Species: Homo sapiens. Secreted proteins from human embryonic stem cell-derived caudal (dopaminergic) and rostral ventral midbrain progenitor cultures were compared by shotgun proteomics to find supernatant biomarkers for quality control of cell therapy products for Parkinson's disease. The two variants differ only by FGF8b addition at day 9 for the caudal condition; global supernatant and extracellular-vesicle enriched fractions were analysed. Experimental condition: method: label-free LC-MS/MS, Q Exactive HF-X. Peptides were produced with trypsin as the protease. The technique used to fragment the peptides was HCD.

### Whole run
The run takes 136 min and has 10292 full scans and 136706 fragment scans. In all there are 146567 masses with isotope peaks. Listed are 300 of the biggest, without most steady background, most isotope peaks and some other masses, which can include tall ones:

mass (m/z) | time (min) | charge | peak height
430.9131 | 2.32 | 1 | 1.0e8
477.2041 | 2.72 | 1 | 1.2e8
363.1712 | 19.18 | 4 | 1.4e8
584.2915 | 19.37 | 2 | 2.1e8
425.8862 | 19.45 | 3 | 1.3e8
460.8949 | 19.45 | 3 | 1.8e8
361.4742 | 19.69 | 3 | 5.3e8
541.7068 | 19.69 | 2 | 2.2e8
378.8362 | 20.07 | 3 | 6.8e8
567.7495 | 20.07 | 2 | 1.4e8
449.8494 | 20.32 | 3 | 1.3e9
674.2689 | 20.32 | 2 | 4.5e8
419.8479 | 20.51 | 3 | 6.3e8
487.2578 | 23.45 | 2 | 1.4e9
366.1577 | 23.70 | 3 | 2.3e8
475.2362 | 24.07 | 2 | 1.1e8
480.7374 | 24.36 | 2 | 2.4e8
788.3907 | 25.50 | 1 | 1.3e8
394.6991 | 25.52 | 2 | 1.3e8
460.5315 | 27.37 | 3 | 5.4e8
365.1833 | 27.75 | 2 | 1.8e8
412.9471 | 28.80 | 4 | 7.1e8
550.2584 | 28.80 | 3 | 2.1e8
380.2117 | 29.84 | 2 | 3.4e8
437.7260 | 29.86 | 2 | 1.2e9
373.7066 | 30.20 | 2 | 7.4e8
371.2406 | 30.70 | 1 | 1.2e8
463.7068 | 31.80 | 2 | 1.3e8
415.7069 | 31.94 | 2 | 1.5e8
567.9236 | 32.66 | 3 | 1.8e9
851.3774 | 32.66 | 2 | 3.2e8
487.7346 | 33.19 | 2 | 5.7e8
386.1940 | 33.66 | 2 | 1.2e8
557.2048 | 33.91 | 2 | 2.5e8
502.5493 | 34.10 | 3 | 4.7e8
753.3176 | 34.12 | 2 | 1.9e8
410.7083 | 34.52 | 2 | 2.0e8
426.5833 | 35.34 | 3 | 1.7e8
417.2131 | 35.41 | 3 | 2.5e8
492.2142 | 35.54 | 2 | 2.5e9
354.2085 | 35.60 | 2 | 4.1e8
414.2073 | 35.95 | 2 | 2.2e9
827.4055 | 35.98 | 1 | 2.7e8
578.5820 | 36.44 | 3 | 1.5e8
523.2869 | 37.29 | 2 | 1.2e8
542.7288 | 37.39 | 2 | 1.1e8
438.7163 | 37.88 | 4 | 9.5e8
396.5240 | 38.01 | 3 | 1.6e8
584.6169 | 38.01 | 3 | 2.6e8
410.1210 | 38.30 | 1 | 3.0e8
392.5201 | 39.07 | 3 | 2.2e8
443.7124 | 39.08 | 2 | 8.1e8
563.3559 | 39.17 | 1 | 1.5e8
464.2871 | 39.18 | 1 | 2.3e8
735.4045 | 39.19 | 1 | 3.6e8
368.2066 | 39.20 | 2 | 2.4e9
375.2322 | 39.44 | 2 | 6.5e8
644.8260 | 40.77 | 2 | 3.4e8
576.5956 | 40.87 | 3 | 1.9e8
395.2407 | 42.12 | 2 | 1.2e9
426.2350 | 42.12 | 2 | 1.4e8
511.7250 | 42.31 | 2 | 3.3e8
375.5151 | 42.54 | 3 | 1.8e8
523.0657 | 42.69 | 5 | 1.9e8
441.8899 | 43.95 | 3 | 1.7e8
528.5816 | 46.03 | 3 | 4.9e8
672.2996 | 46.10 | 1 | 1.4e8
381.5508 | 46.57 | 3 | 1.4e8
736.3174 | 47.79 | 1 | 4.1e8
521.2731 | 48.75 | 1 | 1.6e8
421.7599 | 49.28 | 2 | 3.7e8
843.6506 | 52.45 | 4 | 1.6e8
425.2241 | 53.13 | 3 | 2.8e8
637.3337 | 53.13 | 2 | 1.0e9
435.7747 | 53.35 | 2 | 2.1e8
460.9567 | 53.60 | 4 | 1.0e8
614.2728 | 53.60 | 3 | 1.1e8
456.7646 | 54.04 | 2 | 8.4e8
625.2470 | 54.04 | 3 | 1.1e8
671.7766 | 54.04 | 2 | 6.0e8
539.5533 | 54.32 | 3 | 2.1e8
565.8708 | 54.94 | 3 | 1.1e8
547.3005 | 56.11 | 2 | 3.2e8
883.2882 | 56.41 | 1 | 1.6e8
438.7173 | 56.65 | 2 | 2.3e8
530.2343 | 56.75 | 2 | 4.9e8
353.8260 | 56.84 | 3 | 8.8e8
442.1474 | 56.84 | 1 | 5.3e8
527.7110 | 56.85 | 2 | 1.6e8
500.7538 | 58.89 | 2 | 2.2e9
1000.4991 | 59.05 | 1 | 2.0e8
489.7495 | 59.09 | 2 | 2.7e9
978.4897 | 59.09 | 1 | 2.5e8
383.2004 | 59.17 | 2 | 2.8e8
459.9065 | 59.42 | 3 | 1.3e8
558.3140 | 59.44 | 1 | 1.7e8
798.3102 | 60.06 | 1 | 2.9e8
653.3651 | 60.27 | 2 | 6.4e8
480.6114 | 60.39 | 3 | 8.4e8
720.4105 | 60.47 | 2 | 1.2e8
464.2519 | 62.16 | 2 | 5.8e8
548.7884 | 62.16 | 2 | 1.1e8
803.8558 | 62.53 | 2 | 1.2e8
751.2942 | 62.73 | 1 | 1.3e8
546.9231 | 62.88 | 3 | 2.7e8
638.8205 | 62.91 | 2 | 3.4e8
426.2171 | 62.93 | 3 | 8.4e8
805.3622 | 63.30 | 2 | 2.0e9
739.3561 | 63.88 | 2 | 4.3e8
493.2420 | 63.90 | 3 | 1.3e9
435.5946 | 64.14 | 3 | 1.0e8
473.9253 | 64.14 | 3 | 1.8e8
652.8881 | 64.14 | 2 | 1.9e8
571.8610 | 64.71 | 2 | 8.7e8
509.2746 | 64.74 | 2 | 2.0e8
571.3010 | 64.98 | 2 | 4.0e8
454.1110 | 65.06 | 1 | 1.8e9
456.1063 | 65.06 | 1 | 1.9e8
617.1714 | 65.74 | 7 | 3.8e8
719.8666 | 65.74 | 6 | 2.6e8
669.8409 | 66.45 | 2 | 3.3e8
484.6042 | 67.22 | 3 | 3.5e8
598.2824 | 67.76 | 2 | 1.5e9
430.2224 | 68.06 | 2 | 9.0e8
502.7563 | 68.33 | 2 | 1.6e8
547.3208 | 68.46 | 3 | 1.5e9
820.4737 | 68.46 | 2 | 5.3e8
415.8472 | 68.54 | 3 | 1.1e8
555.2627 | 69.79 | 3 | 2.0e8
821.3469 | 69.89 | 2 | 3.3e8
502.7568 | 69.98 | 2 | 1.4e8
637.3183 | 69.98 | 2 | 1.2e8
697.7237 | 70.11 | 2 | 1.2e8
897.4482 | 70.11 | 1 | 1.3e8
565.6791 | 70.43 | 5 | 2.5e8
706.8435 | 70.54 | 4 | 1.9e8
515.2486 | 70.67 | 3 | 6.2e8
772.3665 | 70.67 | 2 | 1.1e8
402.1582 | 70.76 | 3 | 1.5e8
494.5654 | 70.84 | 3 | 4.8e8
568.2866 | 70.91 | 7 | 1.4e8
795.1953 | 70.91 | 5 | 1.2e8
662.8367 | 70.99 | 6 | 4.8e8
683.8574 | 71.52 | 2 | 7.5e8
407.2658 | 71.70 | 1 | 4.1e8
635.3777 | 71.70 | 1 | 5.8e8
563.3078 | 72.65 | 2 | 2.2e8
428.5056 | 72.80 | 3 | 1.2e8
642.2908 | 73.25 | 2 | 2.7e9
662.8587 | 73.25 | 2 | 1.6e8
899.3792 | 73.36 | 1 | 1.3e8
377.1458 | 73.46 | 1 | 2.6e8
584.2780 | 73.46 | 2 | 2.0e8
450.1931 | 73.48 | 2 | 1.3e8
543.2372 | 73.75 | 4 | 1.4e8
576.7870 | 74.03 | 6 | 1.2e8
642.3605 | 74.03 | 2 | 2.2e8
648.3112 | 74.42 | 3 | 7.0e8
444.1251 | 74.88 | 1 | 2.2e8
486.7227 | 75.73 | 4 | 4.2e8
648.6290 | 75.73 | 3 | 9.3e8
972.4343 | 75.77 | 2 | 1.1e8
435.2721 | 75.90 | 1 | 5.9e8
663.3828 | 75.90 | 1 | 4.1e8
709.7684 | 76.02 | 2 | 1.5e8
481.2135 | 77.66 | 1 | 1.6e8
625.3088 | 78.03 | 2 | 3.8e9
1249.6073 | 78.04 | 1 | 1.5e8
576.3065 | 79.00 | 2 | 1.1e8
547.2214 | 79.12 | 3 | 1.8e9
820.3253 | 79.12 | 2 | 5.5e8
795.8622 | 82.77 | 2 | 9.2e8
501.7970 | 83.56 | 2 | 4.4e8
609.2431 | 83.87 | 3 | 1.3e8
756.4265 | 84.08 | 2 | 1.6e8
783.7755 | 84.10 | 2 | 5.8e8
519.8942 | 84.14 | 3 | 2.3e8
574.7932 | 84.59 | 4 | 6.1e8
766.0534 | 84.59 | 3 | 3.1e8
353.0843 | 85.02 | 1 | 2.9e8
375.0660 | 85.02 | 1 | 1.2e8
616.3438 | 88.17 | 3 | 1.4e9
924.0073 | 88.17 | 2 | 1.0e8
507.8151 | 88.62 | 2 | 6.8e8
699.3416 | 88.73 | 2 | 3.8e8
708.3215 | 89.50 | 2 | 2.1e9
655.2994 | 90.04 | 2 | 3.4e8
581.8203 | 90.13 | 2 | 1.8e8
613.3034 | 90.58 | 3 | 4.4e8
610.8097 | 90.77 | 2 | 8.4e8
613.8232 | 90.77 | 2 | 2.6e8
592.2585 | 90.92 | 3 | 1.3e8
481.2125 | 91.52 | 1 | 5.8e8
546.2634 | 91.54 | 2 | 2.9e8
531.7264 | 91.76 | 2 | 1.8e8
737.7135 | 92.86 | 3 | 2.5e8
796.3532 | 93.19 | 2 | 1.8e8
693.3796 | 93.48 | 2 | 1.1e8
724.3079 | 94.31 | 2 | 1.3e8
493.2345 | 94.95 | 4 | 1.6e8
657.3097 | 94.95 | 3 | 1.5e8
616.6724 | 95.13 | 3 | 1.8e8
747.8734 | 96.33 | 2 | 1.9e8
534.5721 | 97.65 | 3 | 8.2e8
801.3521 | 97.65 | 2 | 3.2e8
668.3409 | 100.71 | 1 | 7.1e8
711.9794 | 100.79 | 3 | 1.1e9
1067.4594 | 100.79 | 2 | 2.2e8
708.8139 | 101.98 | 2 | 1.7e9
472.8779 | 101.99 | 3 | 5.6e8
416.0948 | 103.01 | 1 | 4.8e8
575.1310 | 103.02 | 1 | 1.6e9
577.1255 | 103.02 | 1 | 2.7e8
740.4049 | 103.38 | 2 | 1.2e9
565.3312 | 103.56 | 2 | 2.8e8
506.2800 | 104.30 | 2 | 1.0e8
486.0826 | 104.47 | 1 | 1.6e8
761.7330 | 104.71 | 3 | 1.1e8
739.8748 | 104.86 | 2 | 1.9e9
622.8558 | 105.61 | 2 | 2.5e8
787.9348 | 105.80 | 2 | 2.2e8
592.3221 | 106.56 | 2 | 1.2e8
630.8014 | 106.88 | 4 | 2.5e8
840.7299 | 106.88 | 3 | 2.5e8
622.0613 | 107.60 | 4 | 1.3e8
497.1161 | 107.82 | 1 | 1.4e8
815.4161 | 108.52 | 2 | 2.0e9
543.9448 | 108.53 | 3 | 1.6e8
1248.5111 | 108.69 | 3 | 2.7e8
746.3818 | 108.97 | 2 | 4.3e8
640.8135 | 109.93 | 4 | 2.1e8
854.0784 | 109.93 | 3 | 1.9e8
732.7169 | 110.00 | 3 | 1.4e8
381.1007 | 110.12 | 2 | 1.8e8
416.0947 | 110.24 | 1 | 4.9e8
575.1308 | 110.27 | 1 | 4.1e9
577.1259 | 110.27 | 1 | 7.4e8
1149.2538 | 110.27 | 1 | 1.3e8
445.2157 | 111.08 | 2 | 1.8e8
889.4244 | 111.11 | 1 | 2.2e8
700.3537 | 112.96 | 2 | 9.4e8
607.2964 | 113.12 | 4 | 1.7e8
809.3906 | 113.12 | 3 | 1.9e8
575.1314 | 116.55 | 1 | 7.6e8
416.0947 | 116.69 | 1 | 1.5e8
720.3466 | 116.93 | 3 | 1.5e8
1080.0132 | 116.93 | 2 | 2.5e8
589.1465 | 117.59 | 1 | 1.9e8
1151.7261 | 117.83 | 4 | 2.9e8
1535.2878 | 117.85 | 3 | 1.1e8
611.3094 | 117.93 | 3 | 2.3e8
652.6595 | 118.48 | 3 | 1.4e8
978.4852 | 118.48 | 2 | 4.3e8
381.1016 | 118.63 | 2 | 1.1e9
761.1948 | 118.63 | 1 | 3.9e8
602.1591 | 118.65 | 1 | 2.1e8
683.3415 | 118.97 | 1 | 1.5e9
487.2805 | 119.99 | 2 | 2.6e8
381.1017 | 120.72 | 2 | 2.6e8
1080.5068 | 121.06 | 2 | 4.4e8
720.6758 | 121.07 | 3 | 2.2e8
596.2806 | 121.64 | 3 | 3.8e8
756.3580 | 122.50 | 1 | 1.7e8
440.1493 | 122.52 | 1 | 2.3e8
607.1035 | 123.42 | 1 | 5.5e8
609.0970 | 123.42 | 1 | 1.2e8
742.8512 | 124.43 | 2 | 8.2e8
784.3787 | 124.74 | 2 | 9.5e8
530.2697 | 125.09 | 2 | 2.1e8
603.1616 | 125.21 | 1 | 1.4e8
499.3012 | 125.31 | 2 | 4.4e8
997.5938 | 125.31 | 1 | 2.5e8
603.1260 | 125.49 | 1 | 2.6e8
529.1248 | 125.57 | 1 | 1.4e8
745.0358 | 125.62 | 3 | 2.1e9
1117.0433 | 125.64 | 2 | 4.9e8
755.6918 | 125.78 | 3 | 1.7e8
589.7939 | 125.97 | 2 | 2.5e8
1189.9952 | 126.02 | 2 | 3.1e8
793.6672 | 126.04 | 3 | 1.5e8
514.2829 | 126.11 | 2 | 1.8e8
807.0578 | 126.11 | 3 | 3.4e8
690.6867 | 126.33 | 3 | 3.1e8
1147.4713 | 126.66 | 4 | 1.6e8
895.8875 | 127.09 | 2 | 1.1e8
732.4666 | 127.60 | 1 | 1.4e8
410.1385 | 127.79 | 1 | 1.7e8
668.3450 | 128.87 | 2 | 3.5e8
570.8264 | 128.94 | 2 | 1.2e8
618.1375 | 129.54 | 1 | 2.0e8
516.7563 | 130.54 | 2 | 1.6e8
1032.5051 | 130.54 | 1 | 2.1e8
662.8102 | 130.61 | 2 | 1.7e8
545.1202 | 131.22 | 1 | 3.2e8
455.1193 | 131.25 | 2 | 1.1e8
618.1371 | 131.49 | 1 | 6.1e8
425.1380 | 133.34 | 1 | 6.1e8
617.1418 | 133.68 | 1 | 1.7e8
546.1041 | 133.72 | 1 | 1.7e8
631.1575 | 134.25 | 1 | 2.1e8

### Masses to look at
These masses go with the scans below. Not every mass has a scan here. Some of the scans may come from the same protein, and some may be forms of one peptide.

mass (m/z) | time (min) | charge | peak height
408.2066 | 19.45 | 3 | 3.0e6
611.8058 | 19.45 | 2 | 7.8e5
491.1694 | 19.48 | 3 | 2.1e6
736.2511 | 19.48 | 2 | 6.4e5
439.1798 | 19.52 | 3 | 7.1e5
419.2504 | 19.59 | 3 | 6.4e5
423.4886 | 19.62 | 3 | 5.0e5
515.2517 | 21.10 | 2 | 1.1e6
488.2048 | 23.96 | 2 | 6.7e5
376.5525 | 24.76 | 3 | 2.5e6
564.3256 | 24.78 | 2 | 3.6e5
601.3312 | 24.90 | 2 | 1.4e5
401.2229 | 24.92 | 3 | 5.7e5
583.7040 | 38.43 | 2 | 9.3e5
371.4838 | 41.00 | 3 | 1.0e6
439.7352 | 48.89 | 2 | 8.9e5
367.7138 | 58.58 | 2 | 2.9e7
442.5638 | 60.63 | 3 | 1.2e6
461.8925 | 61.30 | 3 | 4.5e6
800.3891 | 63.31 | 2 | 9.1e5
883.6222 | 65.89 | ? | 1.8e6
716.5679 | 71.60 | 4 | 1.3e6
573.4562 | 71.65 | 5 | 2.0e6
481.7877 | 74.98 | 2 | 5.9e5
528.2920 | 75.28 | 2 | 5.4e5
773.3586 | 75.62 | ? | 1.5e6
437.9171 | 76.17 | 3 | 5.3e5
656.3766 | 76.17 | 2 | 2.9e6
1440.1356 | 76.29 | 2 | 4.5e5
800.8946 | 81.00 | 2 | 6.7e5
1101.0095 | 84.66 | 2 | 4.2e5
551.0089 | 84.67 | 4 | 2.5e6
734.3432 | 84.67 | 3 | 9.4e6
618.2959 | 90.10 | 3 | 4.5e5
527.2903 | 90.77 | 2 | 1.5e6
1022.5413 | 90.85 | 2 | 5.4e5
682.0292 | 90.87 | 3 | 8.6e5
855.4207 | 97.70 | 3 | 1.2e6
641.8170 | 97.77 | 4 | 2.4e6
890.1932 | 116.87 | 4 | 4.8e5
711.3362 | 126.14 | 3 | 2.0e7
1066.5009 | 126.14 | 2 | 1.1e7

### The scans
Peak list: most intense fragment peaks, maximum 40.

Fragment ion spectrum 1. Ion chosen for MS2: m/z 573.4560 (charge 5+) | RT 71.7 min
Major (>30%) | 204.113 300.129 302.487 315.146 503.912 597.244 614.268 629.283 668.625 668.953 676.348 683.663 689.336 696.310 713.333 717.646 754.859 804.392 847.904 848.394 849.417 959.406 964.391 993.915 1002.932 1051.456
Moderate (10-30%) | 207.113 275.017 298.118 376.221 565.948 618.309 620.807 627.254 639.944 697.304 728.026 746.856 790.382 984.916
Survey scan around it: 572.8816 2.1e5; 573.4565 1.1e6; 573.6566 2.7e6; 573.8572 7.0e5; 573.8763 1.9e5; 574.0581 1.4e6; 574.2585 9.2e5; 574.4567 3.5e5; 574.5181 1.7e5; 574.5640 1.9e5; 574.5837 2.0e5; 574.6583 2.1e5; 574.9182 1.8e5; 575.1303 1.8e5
Top hit: WQQGNVFSC[+119.0041]SVMHEALHNHYTQK
Assignment confidence: 85%
Alternatives: another sequence or form - 15%
Interpreted peaks:
mz,ion
376.221,y3+
676.348,y5+
790.382,y6+
620.807,y10++
689.336,y11++
754.859,y12++
804.392,y13++
847.904,y14++
668.625,y16+++
717.646,y17+++
315.146,b2+
614.268,b5+
713.333,b6+
993.915,y16-NH3++
298.118,b2-NH3+
597.244,b5-NH3+
696.310,b6-NH3+
300.129,int QGN
668.953,y16+++ isotope

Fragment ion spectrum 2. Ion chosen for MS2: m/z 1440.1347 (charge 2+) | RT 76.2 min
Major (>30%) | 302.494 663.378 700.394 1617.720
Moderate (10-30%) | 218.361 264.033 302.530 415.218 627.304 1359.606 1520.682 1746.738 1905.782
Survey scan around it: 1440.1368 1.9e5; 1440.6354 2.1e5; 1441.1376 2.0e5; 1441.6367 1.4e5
Top hit: TALETESQDSAEPSGSEEESDPVSLER
Assignment confidence: 60%
Alternatives: another sequence or form - 40%
Interpreted peaks:
mz,ion
700.394,y6+
1520.682,y14+
1617.720,y15+
1746.738,y16+
415.218,b4+
1359.606,b13+
627.304,b6-H2O+

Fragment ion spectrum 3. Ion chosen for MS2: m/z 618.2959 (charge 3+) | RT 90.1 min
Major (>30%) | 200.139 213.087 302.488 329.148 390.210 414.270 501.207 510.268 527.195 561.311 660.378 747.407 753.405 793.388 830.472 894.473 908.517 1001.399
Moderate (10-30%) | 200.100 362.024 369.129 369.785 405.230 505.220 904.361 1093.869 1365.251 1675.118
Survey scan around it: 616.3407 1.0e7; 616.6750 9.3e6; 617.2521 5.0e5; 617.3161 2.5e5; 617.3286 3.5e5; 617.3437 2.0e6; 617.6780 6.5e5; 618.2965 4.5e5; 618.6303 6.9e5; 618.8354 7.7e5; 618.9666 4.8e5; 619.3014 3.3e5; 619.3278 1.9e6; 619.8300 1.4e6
Top hit: GFGHIGIAVPDVYSAC[+119.0041]K
Assignment confidence: 40%
Alternatives: another sequence or form - 60%
Interpreted peaks:
mz,ion
369.129,y2+
527.195,y4+
904.361,y7+
1001.399,y8+
501.207,y8++
753.405,b8+

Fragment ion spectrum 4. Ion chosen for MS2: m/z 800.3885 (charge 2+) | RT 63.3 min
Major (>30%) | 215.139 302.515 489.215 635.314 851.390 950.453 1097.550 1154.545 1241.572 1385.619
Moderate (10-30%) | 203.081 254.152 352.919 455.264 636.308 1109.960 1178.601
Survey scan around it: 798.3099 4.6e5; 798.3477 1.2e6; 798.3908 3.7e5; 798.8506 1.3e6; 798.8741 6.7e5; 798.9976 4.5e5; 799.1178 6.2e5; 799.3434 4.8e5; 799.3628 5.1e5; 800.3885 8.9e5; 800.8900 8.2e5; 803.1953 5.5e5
Top hit: LTGSSGFVTDGPGNYK
Assignment confidence: 90%
Interpreted peaks:
mz,ion
635.314,y6+
851.390,y8+
950.453,y9+
1154.545,y11+
1241.572,y12+
1385.619,y14+
215.139,b2+
254.152,b3-H2O+

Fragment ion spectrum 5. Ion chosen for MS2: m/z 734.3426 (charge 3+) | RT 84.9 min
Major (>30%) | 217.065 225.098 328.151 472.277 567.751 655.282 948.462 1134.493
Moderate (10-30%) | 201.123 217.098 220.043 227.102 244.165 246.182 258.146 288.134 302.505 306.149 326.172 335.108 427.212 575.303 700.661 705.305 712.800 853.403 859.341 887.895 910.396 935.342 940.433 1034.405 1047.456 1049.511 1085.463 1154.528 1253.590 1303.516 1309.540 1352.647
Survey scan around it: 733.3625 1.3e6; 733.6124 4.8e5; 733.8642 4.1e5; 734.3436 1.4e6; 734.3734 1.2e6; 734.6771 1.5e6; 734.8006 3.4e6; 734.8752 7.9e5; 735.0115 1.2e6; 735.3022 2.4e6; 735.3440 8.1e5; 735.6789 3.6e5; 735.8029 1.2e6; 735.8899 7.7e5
Top hit: TPEVTC[+119.0041]VVVDVSHEDPEVK
Assignment confidence: 85%
Alternatives: another sequence or form - 15%
Interpreted peaks:
mz,ion
246.182,y2+
472.277,y4+
853.403,y7+
940.433,y8+
1154.528,y10+
1253.590,y11+
1352.647,y12+
887.895,y15++
328.151,b3+
427.212,b4+
326.172,int PEV

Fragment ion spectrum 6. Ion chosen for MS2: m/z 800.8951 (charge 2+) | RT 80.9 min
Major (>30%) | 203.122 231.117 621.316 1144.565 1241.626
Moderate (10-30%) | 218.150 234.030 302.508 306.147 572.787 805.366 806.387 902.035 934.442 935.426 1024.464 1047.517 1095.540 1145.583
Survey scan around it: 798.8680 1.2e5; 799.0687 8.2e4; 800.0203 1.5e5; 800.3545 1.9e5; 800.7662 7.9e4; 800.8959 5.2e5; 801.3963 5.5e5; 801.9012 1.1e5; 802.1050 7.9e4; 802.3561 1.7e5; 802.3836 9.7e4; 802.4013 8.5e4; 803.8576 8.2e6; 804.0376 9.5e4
Top hit: VMEPPLEEESLEAK
Assignment confidence: 90%
Interpreted peaks:
mz,ion
218.150,y2+
934.442,y8+
1047.517,y9+
1144.565,y10+
572.787,y10++
1241.626,y11+
621.316,y11++
231.117,b2+
203.122,a2+

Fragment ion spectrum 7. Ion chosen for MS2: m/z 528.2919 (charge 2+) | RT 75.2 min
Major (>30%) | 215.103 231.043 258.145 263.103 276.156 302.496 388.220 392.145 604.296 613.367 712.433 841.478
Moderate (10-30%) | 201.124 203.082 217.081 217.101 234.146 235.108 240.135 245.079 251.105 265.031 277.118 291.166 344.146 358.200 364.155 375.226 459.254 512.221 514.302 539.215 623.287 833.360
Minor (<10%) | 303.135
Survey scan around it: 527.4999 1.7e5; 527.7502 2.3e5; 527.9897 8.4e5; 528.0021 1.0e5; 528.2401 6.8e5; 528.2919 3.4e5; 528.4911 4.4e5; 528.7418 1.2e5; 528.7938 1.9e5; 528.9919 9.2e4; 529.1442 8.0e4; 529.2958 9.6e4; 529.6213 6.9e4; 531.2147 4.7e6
Top hit: DVEVVRPLE
Assignment confidence: 99%
Interpreted peaks:
mz,ion
358.200,y3+
514.302,y4+
613.367,y5+
712.433,y6+
841.478,y7+
215.103,b2+
344.146,b3+

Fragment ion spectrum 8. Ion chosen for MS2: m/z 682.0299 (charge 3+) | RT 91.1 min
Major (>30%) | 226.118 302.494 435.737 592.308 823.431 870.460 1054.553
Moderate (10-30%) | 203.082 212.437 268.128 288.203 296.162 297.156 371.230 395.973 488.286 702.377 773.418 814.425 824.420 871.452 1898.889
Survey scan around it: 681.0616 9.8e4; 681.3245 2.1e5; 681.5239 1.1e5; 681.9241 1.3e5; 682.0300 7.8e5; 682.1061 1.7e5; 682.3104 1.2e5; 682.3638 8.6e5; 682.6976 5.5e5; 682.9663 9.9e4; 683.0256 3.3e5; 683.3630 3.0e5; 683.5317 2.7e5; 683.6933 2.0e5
Top hit: STPIPPTPQAPSPAVDAEIR
Assignment confidence: 90%
Interpreted peaks:
mz,ion
288.203,y2+
488.286,y4+
702.377,y6+
773.418,y7+
870.460,y8+
435.737,y8++
1054.553,y10+
823.431,y16++
814.425,y16-H2O++
871.452,y17-NH3++
268.128,b3-H2O+
226.118,int PQ
296.162,int PPT
297.156,int PQA
592.308,int PPTPQA

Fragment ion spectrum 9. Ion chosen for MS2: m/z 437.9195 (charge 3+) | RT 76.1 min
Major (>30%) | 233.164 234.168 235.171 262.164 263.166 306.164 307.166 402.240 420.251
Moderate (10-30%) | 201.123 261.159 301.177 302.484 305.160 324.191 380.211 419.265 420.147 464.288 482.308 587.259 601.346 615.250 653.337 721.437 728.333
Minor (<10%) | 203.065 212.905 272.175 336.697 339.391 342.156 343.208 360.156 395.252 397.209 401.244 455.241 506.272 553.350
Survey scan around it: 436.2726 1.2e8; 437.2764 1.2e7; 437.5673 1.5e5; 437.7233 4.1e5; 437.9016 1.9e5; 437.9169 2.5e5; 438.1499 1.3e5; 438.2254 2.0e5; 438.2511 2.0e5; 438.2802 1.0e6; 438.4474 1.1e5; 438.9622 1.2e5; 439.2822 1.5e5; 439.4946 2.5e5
Top hit: LDAPPPPAAPLPR
Assignment confidence: 90%
Interpreted peaks:
mz,ion
272.175,y2+
482.308,y4+
553.350,y5+
721.437,y7+
397.209,b4+
201.123,a2+
Apparently also in the isolation window: DSAHGFLK (2+), giving b2+ 203.065, y4+ 464.288, y5+ 601.346, b6+ 615.250, b7+ 728.333

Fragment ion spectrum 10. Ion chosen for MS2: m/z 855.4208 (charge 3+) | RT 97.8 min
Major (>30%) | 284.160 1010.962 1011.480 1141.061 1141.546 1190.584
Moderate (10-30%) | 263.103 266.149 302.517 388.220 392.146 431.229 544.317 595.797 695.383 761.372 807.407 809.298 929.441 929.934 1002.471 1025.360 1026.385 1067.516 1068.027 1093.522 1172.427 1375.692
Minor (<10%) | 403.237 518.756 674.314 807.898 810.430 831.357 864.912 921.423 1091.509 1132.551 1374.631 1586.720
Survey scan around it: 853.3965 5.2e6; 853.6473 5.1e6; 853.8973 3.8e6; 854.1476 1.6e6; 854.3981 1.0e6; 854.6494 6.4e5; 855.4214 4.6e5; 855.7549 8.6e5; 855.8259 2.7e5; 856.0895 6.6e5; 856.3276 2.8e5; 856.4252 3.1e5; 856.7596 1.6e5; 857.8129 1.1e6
Top hit: SPVFLYEDHTGKPGPEDYPLFR
Assignment confidence: 99%
Interpreted peaks:
mz,ion
695.383,y5+
810.430,y6+
518.756,y8++
1093.522,y9+
1190.584,y10+
595.797,y10++
1375.692,y12+
807.407,y14++
864.912,y15++
929.441,y16++
1010.962,y17++
1067.516,y18++
1141.061,y19++
284.160,b3+
431.229,b4+
544.317,b5+
1002.471,y17-NH3++
1132.551,y19-NH3++
266.149,b3-H2O+
929.934,y16++ isotope

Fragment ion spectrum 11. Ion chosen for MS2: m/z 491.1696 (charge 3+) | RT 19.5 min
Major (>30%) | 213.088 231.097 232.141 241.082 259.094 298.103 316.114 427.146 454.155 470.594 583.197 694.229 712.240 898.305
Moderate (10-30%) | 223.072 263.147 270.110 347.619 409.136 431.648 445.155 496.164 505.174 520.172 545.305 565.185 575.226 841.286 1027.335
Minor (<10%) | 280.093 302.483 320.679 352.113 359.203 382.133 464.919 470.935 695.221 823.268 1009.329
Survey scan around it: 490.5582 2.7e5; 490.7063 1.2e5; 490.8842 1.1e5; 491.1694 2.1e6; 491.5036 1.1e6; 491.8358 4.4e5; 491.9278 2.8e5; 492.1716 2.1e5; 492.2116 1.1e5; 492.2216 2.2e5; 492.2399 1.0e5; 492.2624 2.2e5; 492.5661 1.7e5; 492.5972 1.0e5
Top hit: EEGEEGEEEC[+119.0041]GR
Assignment confidence: 90%
Interpreted peaks:
mz,ion
232.141,y2+
454.155,y3+
583.197,y4+
712.240,y5+
841.286,y6+
898.305,y7+
259.094,b2+
316.114,b3+
445.155,b4+
565.185,y4-H2O+
694.229,y5-H2O+
347.619,y5-H2O++
823.268,y6-H2O+
1009.329,y8-H2O+
505.174,y8-H2O++
241.082,b2-H2O+
298.103,b3-H2O+
427.146,b4-H2O+
231.097,a2+

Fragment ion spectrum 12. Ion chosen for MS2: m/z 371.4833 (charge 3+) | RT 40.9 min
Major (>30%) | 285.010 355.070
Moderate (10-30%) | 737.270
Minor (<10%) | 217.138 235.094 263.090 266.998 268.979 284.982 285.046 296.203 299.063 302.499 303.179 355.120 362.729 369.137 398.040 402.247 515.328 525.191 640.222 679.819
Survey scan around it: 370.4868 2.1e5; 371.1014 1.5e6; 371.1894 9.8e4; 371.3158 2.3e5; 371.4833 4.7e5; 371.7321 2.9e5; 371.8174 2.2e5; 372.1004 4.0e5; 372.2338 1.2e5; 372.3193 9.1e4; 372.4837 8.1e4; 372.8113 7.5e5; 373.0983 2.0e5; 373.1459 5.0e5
Top hit: MMIPDC[+119.0041]QR
Assignment confidence: 40%
Alternatives: another sequence or form - 60%
Interpreted peaks:
mz,ion
303.179,y2+
525.191,y3+
640.222,y4+
737.270,y5+
369.137,y5++
263.090,b2+
235.094,a2+

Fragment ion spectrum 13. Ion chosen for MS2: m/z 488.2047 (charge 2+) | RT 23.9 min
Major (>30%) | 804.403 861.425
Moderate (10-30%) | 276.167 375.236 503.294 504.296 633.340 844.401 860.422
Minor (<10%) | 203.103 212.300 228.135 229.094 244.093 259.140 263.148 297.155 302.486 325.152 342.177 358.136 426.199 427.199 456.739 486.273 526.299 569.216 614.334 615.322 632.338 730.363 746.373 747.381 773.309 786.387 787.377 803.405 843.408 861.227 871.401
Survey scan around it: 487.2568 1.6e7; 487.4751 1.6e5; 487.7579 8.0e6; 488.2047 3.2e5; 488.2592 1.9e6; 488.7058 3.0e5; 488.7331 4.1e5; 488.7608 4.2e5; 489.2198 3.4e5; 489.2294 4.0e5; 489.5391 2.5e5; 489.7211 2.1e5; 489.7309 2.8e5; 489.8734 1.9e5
Top hit: TTGFC[+119.0041]ATR
Assignment confidence: 40%
Alternatives: another sequence or form - 60%
Interpreted peaks:
mz,ion
276.167,y2+
569.216,y4+
773.309,y6+
203.103,b2+
259.140,y2-NH3+

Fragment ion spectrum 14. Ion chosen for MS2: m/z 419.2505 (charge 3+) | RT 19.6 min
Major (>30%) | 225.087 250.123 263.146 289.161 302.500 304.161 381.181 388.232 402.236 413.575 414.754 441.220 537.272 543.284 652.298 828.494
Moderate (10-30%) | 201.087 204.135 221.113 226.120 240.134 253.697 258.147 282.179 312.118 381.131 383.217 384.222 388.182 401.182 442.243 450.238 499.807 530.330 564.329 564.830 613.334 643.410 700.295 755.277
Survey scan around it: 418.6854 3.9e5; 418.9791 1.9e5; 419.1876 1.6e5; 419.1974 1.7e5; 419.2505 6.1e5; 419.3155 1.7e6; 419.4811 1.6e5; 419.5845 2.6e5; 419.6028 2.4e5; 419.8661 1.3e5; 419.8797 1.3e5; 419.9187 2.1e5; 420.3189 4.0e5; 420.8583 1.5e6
Top hit: KEAVGQLKPTGK
Assignment confidence: 99%
Interpreted peaks:
mz,ion
204.135,y2+
402.236,y4+
530.330,y5+
643.410,y6+
828.494,y8+
414.754,y8++
499.807,y10++
564.329,y11++
258.147,b2+
613.334,b6+
384.222,y4-H2O+
240.134,b2-H2O+
413.575,prec-NH3+++
564.830,y11++ isotope

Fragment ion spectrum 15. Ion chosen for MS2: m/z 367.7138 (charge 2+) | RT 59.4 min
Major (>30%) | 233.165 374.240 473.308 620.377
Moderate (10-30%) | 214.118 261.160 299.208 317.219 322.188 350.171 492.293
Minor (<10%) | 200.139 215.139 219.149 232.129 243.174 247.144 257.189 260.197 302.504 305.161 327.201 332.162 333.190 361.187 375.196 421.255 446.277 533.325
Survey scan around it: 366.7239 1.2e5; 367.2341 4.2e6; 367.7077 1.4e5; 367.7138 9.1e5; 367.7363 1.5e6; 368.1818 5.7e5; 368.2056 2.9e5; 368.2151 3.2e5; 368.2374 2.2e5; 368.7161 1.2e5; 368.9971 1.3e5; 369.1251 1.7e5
Top hit: NFVGKVA
Assignment confidence: 95%
Interpreted peaks:
mz,ion
317.219,y3+
374.240,y4+
473.308,y5+
620.377,y6+
361.187,b3+
299.208,y3-H2O+
333.190,a3+
219.149,int FV-CO
247.144,int FV

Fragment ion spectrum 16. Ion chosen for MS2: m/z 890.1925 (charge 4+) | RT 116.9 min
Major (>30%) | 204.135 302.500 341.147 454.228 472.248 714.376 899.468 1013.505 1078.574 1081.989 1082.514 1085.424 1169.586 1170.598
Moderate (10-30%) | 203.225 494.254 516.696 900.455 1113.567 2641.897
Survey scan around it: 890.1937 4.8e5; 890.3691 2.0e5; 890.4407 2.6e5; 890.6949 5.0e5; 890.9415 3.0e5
Top hit: EDKVPGPLEIPSGMEDAGPGADIIGVNGQGPNLEGK
Assignment confidence: 60%
Alternatives: another sequence or form - 40%
Interpreted peaks:
mz,ion
204.135,y2+
714.376,y7+
899.468,y9+
1013.505,y10+
1169.586,y12+
472.248,b4+
1078.574,b10+
1081.989,b22++
454.228,b4-H2O+
341.147,int DAGP
1170.598,y12+ isotope

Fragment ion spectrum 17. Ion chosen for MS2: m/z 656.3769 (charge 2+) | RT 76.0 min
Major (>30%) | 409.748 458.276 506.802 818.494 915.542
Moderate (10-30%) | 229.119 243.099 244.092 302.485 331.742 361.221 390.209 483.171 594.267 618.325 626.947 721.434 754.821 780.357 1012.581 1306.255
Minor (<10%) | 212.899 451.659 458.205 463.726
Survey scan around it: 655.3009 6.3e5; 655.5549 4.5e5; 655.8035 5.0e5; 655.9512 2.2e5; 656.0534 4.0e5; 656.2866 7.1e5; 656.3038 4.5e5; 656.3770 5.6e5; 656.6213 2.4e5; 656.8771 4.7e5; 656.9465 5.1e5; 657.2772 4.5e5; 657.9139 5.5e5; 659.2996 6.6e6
Top hit: LDAPPPPAAPLPR
Assignment confidence: 90%
Interpreted peaks:
mz,ion
721.434,y7+
361.221,y7++
818.494,y8+
409.748,y8++
915.542,y9+
458.276,y9++
506.802,y10++
229.119,b2+

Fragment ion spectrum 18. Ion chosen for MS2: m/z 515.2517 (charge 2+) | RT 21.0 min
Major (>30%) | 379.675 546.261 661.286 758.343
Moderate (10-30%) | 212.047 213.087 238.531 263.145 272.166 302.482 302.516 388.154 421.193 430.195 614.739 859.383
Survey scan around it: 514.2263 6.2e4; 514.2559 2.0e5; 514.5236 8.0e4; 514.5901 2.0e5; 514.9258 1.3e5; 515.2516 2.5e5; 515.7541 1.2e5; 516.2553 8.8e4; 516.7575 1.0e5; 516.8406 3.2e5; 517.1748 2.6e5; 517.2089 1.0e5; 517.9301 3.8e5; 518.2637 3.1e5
Top hit: VATPDEQNR
Assignment confidence: 99%
Interpreted peaks:
mz,ion
546.261,y4+
661.286,y5+
758.343,y6+
379.675,y6++
859.383,y7+
430.195,y7++
272.166,b3+
421.193,y7-H2O++
213.087,int PD

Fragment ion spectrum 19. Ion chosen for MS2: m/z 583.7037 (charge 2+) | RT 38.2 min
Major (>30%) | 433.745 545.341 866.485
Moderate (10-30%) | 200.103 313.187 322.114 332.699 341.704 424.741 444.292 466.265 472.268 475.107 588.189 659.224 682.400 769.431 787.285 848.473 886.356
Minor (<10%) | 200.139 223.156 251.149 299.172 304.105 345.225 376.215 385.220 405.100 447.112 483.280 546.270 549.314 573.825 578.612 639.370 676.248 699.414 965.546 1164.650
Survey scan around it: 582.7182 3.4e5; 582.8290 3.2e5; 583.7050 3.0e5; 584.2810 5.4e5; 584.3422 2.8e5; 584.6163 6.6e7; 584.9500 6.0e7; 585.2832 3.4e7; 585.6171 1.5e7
Top hit: not identified

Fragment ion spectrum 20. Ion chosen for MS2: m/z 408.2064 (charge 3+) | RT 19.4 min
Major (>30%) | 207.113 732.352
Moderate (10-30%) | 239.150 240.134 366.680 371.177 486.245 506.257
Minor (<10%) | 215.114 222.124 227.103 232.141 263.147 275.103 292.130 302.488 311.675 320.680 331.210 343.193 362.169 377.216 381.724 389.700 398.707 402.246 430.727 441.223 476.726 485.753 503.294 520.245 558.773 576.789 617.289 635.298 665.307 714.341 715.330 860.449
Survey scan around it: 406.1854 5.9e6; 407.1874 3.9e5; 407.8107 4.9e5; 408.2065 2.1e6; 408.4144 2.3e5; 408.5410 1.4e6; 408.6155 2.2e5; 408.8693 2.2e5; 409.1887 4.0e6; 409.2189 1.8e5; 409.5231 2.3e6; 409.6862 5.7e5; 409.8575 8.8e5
Top hit: AYQKPEETTR
Assignment confidence: 99%
Interpreted peaks:
mz,ion
377.216,y3+
506.257,y4+
635.298,y5+
732.352,y6+
366.680,y6++
860.449,y7+
430.727,y7++
617.289,y5-H2O+
714.341,y6-H2O+
715.330,y6-NH3+
485.753,y8-H2O++
486.245,y8-NH3++
207.113,a2+
227.103,int PE
292.130,int YQ

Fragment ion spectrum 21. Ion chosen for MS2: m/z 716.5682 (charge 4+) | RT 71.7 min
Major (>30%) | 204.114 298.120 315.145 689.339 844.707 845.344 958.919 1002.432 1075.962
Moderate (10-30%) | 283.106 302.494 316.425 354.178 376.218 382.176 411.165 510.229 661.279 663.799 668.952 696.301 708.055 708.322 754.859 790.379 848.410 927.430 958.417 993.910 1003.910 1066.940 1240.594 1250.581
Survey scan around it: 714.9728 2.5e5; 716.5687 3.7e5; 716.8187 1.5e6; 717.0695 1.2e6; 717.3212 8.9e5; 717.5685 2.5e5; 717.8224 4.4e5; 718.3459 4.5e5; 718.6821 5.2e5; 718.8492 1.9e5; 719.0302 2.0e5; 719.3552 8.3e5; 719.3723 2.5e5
Top hit: WQQGNVFSC[+119.0041]SVMHEALHNHYTQK
Assignment confidence: 40%
Alternatives: another sequence or form - 60%
Interpreted peaks:
mz,ion
376.218,y3+
790.379,y6+
927.430,y7+
1240.594,y10+
689.339,y11++
754.859,y12++
958.919,y15++
1002.432,y16++
1075.962,y17++
315.145,b2+
993.910,y16-NH3++
1066.940,y17-H2O++
298.120,b2-NH3+
696.301,b6-NH3+

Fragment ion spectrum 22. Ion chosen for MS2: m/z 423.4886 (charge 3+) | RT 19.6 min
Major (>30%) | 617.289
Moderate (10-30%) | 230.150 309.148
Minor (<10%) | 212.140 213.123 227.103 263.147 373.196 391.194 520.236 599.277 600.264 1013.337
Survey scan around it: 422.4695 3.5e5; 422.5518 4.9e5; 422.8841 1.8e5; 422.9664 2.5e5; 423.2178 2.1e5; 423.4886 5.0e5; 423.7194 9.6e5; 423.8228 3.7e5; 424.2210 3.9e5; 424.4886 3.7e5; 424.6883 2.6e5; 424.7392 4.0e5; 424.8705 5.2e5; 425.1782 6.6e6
Top hit: SAPGEDEEC[+119.0041]GR
Assignment confidence: 35%
Alternatives: another sequence or form - 65%
Interpreted peaks:
mz,ion
1013.337,y8+

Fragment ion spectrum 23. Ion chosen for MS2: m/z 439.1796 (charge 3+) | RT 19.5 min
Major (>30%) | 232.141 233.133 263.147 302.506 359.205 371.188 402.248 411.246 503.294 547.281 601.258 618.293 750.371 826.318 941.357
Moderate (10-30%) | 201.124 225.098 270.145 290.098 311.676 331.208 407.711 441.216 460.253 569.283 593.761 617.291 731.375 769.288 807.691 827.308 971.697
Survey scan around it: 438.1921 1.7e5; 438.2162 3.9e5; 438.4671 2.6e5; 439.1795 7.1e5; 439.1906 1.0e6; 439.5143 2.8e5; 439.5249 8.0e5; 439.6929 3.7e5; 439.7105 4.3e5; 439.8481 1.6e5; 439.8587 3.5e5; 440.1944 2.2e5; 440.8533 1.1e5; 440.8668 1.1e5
Top hit: TVSSDGC[+119.0041]STPSR
Assignment confidence: 90%
Interpreted peaks:
mz,ion
359.205,y3+
460.253,y4+
547.281,y5+
769.288,y6+
826.318,y7+
941.357,y8+
201.124,b2+
270.145,b3-H2O+
290.098,int SSD

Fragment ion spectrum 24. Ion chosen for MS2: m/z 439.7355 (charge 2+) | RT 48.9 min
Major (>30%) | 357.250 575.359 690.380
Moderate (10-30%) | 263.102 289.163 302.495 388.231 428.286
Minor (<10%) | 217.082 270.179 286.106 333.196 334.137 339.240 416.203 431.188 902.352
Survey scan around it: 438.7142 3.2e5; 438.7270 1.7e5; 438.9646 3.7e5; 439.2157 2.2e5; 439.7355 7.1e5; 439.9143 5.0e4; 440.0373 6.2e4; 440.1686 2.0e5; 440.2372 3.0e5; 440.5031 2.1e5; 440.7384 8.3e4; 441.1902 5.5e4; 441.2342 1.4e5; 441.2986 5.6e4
Top hit: STDFAPIK
Assignment confidence: 99%
Interpreted peaks:
mz,ion
357.250,y3+
428.286,y4+
575.359,y5+
690.380,y6+
339.240,y3-H2O+
286.106,b3-H2O+
217.082,int TD
263.102,int DF
334.137,int DFA

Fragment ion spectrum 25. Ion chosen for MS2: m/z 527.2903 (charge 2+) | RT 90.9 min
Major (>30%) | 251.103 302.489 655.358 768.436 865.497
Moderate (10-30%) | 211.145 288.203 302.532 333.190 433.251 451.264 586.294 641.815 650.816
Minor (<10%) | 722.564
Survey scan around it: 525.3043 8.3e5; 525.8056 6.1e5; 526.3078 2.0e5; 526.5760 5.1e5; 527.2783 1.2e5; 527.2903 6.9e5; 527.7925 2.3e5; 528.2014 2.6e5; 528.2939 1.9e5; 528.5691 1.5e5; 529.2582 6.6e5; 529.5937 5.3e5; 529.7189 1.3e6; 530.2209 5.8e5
Top hit: STPLGFYLR
Assignment confidence: 99%
Interpreted peaks:
mz,ion
288.203,y2+
451.264,y3+
655.358,y5+
768.436,y6+
865.497,y7+
433.251,y7++
211.145,int PL

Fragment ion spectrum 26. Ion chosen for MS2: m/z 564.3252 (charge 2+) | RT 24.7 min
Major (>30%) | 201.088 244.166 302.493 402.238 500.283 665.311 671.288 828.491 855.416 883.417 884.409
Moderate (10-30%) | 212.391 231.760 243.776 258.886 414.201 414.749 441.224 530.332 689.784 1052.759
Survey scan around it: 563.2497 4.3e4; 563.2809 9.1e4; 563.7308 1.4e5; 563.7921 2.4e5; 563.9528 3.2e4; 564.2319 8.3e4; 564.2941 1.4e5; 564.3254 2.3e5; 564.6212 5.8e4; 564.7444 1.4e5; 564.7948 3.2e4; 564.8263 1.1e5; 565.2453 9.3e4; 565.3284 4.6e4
Against scan 14, this peptide measures about 128.09 Da lighter. Shared peaks include that scan's y4+, y5+, y8+ and y8++.
Top hit: EAVGQLKPTGK
Assignment confidence: 90%
Interpreted peaks:
mz,ion
402.238,y4+
530.332,y5+
828.491,y8+
414.749,y8++
201.088,b2+

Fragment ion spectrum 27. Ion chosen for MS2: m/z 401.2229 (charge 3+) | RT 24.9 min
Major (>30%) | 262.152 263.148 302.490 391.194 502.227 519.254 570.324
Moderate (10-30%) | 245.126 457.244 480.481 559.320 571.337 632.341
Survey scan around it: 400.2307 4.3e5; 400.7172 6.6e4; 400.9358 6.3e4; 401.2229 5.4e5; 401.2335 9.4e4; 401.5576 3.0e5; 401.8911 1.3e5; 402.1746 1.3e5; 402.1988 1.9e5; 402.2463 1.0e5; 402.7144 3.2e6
Top hit: KQAEILQESR
Assignment confidence: 99%
Interpreted peaks:
mz,ion
262.152,y2+
391.194,y3+
519.254,y4+
632.341,y5+
457.244,b4+
570.324,b5+
245.126,y2-NH3+
502.227,y4-NH3+

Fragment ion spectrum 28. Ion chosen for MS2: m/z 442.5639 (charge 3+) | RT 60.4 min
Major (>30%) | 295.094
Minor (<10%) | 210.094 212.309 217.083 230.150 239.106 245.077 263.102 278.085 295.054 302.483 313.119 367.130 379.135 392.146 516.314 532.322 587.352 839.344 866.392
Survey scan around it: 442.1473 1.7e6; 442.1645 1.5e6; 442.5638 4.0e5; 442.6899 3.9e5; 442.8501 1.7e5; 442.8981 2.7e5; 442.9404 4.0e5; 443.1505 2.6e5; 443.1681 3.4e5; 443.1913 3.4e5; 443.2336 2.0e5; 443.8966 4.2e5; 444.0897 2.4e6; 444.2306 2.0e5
Top hit: no peptide assigned

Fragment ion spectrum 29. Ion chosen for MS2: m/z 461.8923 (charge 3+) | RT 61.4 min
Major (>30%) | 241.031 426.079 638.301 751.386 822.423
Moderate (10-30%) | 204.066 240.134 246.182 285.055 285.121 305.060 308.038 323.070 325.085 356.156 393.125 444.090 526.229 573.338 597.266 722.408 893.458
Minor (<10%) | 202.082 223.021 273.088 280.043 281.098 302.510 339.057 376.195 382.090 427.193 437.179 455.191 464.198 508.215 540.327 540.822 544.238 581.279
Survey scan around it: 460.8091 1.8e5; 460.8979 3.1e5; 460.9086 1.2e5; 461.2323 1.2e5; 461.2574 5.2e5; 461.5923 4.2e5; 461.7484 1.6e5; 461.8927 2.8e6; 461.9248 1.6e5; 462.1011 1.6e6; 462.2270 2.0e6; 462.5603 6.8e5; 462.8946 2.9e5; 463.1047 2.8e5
Top hit: STSGGTAALGC[+119.0041]LVK
Assignment confidence: 40%
Alternatives: another sequence or form - 60%
Interpreted peaks:
mz,ion
246.182,y2+
581.279,y4+
638.301,y5+
751.386,y6+
376.195,y6++
822.423,y7+
893.458,y8+
544.238,b7-H2O+
202.082,int SGG
393.125,int LGC[+119.0041]

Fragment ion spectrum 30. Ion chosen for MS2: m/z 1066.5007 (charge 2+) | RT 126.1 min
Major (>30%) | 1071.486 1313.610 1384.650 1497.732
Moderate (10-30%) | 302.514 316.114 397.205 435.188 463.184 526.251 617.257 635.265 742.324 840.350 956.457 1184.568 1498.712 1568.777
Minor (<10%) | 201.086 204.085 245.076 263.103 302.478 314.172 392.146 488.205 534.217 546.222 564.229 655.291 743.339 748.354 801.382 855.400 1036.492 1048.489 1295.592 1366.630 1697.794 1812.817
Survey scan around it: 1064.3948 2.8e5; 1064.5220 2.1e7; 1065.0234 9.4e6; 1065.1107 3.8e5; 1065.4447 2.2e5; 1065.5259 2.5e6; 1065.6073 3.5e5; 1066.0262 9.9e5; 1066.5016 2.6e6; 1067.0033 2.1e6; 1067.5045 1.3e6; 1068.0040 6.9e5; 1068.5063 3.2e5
Top hit: TAFDEAIAELDTLSEESYK
Assignment confidence: 99%
Interpreted peaks:
mz,ion
397.205,y3+
526.251,y4+
655.291,y5+
742.324,y6+
855.400,y7+
956.457,y8+
1071.486,y9+
1184.568,y10+
1313.610,y11+
1384.650,y12+
1497.732,y13+
1568.777,y14+
1697.794,y15+
1812.817,y16+
435.188,b4+
564.229,b5+
635.265,b6+
748.354,b7+
1295.592,y11-H2O+
1366.630,y12-H2O+
546.222,b5-H2O+
617.257,b6-H2O+
801.382,b8-H2O+
201.086,int EA
245.076,int DE
263.103,int FD
314.172,int EAI
316.114,int DEA
392.146,int FDE
463.184,int AFDE

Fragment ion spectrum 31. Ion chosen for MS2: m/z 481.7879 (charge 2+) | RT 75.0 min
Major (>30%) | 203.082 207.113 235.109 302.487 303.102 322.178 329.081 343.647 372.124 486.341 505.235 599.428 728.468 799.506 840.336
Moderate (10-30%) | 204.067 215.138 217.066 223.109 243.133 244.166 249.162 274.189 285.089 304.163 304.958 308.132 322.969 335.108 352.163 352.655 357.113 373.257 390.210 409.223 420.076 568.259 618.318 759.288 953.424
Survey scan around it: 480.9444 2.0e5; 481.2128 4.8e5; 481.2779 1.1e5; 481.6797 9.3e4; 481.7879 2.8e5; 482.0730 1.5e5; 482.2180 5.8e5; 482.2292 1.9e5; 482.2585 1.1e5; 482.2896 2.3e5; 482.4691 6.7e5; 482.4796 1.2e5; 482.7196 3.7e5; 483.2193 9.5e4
Top hit: YAELIVVR
Assignment confidence: 99%
Interpreted peaks:
mz,ion
274.189,y2+
373.257,y3+
486.341,y4+
599.428,y5+
728.468,y6+
799.506,y7+
235.109,b2+
207.113,a2+

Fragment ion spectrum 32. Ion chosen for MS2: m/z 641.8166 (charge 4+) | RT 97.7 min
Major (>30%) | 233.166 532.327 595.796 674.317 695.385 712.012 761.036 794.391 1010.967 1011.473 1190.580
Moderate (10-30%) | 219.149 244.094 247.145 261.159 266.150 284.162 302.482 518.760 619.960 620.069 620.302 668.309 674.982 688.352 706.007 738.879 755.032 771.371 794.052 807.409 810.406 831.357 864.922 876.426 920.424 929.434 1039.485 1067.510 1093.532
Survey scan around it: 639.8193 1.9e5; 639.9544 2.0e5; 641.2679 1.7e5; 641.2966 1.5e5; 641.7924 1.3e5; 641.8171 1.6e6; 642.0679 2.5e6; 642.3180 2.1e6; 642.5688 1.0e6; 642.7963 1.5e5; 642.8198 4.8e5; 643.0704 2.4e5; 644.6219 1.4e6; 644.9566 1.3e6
Same neutral mass as scan 10, in a different charge state and at about the same time. The peaks in common include that scan's y9+, y10+, y10++, y14++, y15++, y16++, y17++ and y18++.
Top hit: SPVFLYEDHTGKPGPEDYPLFR
Assignment confidence: 99%
Interpreted peaks:
mz,ion
532.327,y4+
695.385,y5+
810.406,y6+
518.760,y8++
1093.532,y9+
1190.580,y10+
595.796,y10++
688.352,y12++
738.879,y13++
807.409,y14++
864.922,y15++
929.434,y16++
619.960,y16+++
1010.967,y17++
674.317,y17+++
1067.510,y18++
712.012,y18+++
761.036,y19+++
794.052,y20+++
284.162,b3+
920.424,y16-H2O++
266.150,b3-H2O+
219.149,int VF-CO
233.166,int FL-CO
247.145,int VF
261.159,int FL
794.391,y20+++ isotope
1011.473,y17++ isotope

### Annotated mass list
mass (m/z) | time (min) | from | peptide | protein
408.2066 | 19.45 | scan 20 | AYQKPEETTR | MAP1B
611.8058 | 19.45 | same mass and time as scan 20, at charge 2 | AYQKPEETTR | MAP1B
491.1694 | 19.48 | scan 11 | EEGEEGEEEC[+119.0041]GR | NES
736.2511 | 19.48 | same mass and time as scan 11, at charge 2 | EEGEEGEEEC[+119.0041]GR | NES
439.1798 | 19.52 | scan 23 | TVSSDGC[+119.0041]STPSR | TP53BP1
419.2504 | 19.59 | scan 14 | KEAVGQLKPTGK | NES
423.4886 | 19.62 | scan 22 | SAPGEDEEC[+119.0041]GR (only a guess) | SORT1, if the peptide is right
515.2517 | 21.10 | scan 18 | VATPDEQNR | ATRN
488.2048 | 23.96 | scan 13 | TTGFC[+119.0041]ATR (only a guess) | COL5A1, if the peptide is right
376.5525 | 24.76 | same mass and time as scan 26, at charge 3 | EAVGQLKPTGK | NES
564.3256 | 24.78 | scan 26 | EAVGQLKPTGK | NES
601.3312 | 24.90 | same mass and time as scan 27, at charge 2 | KQAEILQESR | TBCA
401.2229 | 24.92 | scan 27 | KQAEILQESR | TBCA
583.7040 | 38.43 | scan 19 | unknown | -
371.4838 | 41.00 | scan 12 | MMIPDC[+119.0041]QR (only a guess) | TBCA, if the peptide is right
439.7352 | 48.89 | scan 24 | STDFAPIK | MAP1B
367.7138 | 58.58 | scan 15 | NFVGKVA | COCH
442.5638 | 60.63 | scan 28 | unknown | -
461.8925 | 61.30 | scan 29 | STSGGTAALGC[+119.0041]LVK (only a guess) | Immunoglobulin gamma-1 heavy chain (P0DOX5) (or a close relative), if the peptide is right
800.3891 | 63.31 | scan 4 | LTGSSGFVTDGPGNYK | ATRN
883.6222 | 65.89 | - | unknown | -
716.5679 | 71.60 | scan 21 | WQQGNVFSC[+119.0041]SVMHEALHNHYTQK (only a guess) | Immunoglobulin gamma-1 heavy chain (P0DOX5) (or a close relative), if the peptide is right
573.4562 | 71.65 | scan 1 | WQQGNVFSC[+119.0041]SVMHEALHNHYTQK | Immunoglobulin gamma-1 heavy chain (P0DOX5) (or a close relative)
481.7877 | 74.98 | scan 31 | YAELIVVR | PCDH18
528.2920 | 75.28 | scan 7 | DVEVVRPLE | NES
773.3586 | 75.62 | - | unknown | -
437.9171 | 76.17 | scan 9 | LDAPPPPAAPLPR | SORT1
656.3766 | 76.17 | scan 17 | LDAPPPPAAPLPR | SORT1
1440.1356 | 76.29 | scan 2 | TALETESQDSAEPSGSEEESDPVSLER (uncertain) | NES, if the peptide is right
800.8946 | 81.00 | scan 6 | VMEPPLEEESLEAK | NES
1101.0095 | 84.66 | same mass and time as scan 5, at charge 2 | TPEVTC[+119.0041]VVVDVSHEDPEVK | Immunoglobulin gamma-1 heavy chain (P0DOX5) (or a close relative)
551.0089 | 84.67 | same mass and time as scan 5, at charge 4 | TPEVTC[+119.0041]VVVDVSHEDPEVK | Immunoglobulin gamma-1 heavy chain (P0DOX5) (or a close relative)
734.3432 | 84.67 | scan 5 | TPEVTC[+119.0041]VVVDVSHEDPEVK | Immunoglobulin gamma-1 heavy chain (P0DOX5) (or a close relative)
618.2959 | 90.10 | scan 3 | GFGHIGIAVPDVYSAC[+119.0041]K (only a guess) | GLO1, if the peptide is right
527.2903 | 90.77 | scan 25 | STPLGFYLR | NES
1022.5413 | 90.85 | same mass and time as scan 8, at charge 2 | STPIPPTPQAPSPAVDAEIR | NES
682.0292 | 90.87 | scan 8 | STPIPPTPQAPSPAVDAEIR | NES
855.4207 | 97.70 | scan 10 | SPVFLYEDHTGKPGPEDYPLFR | COL5A1
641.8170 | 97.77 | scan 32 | SPVFLYEDHTGKPGPEDYPLFR | COL5A1
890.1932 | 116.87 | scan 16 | EDKVPGPLEIPSGMEDAGPGADIIGVNGQGPNLEGK (uncertain) | NES, if the peptide is right
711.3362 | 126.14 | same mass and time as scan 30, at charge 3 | TAFDEAIAELDTLSEESYK | YWHAZ
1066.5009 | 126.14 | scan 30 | TAFDEAIAELDTLSEESYK | YWHAZ

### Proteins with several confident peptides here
- Scans 1 and 5: 2 peptides of Immunoglobulin gamma-1 heavy chain (P0DOX5). These scans cover residues 258-276 and 419-441 of its 449 residues. Each could also come from a close relative. Scans 21 and 29 may belong here too.
- Scans 4 and 18: 2 peptides of Attractin (ATRN, O75882). These scans cover residues 138-153 and 1183-1191 of its 1429 residues.
- Scans 6, 7, 8, 11, 14, 25 and 26: 7 peptides of Nestin (NES, P48681). These scans cover residues 387-406, 599-619, 1119-1132, 1298-1306 and 1350-1361 of its 1621 residues. Scans 2 and 16 may belong here too.
- Scans 20 and 24: 2 peptides of Microtubule-associated protein 1B (MAP1B, P46821). These scans cover residues 1462-1469 and 1871-1880 of its 2468 residues.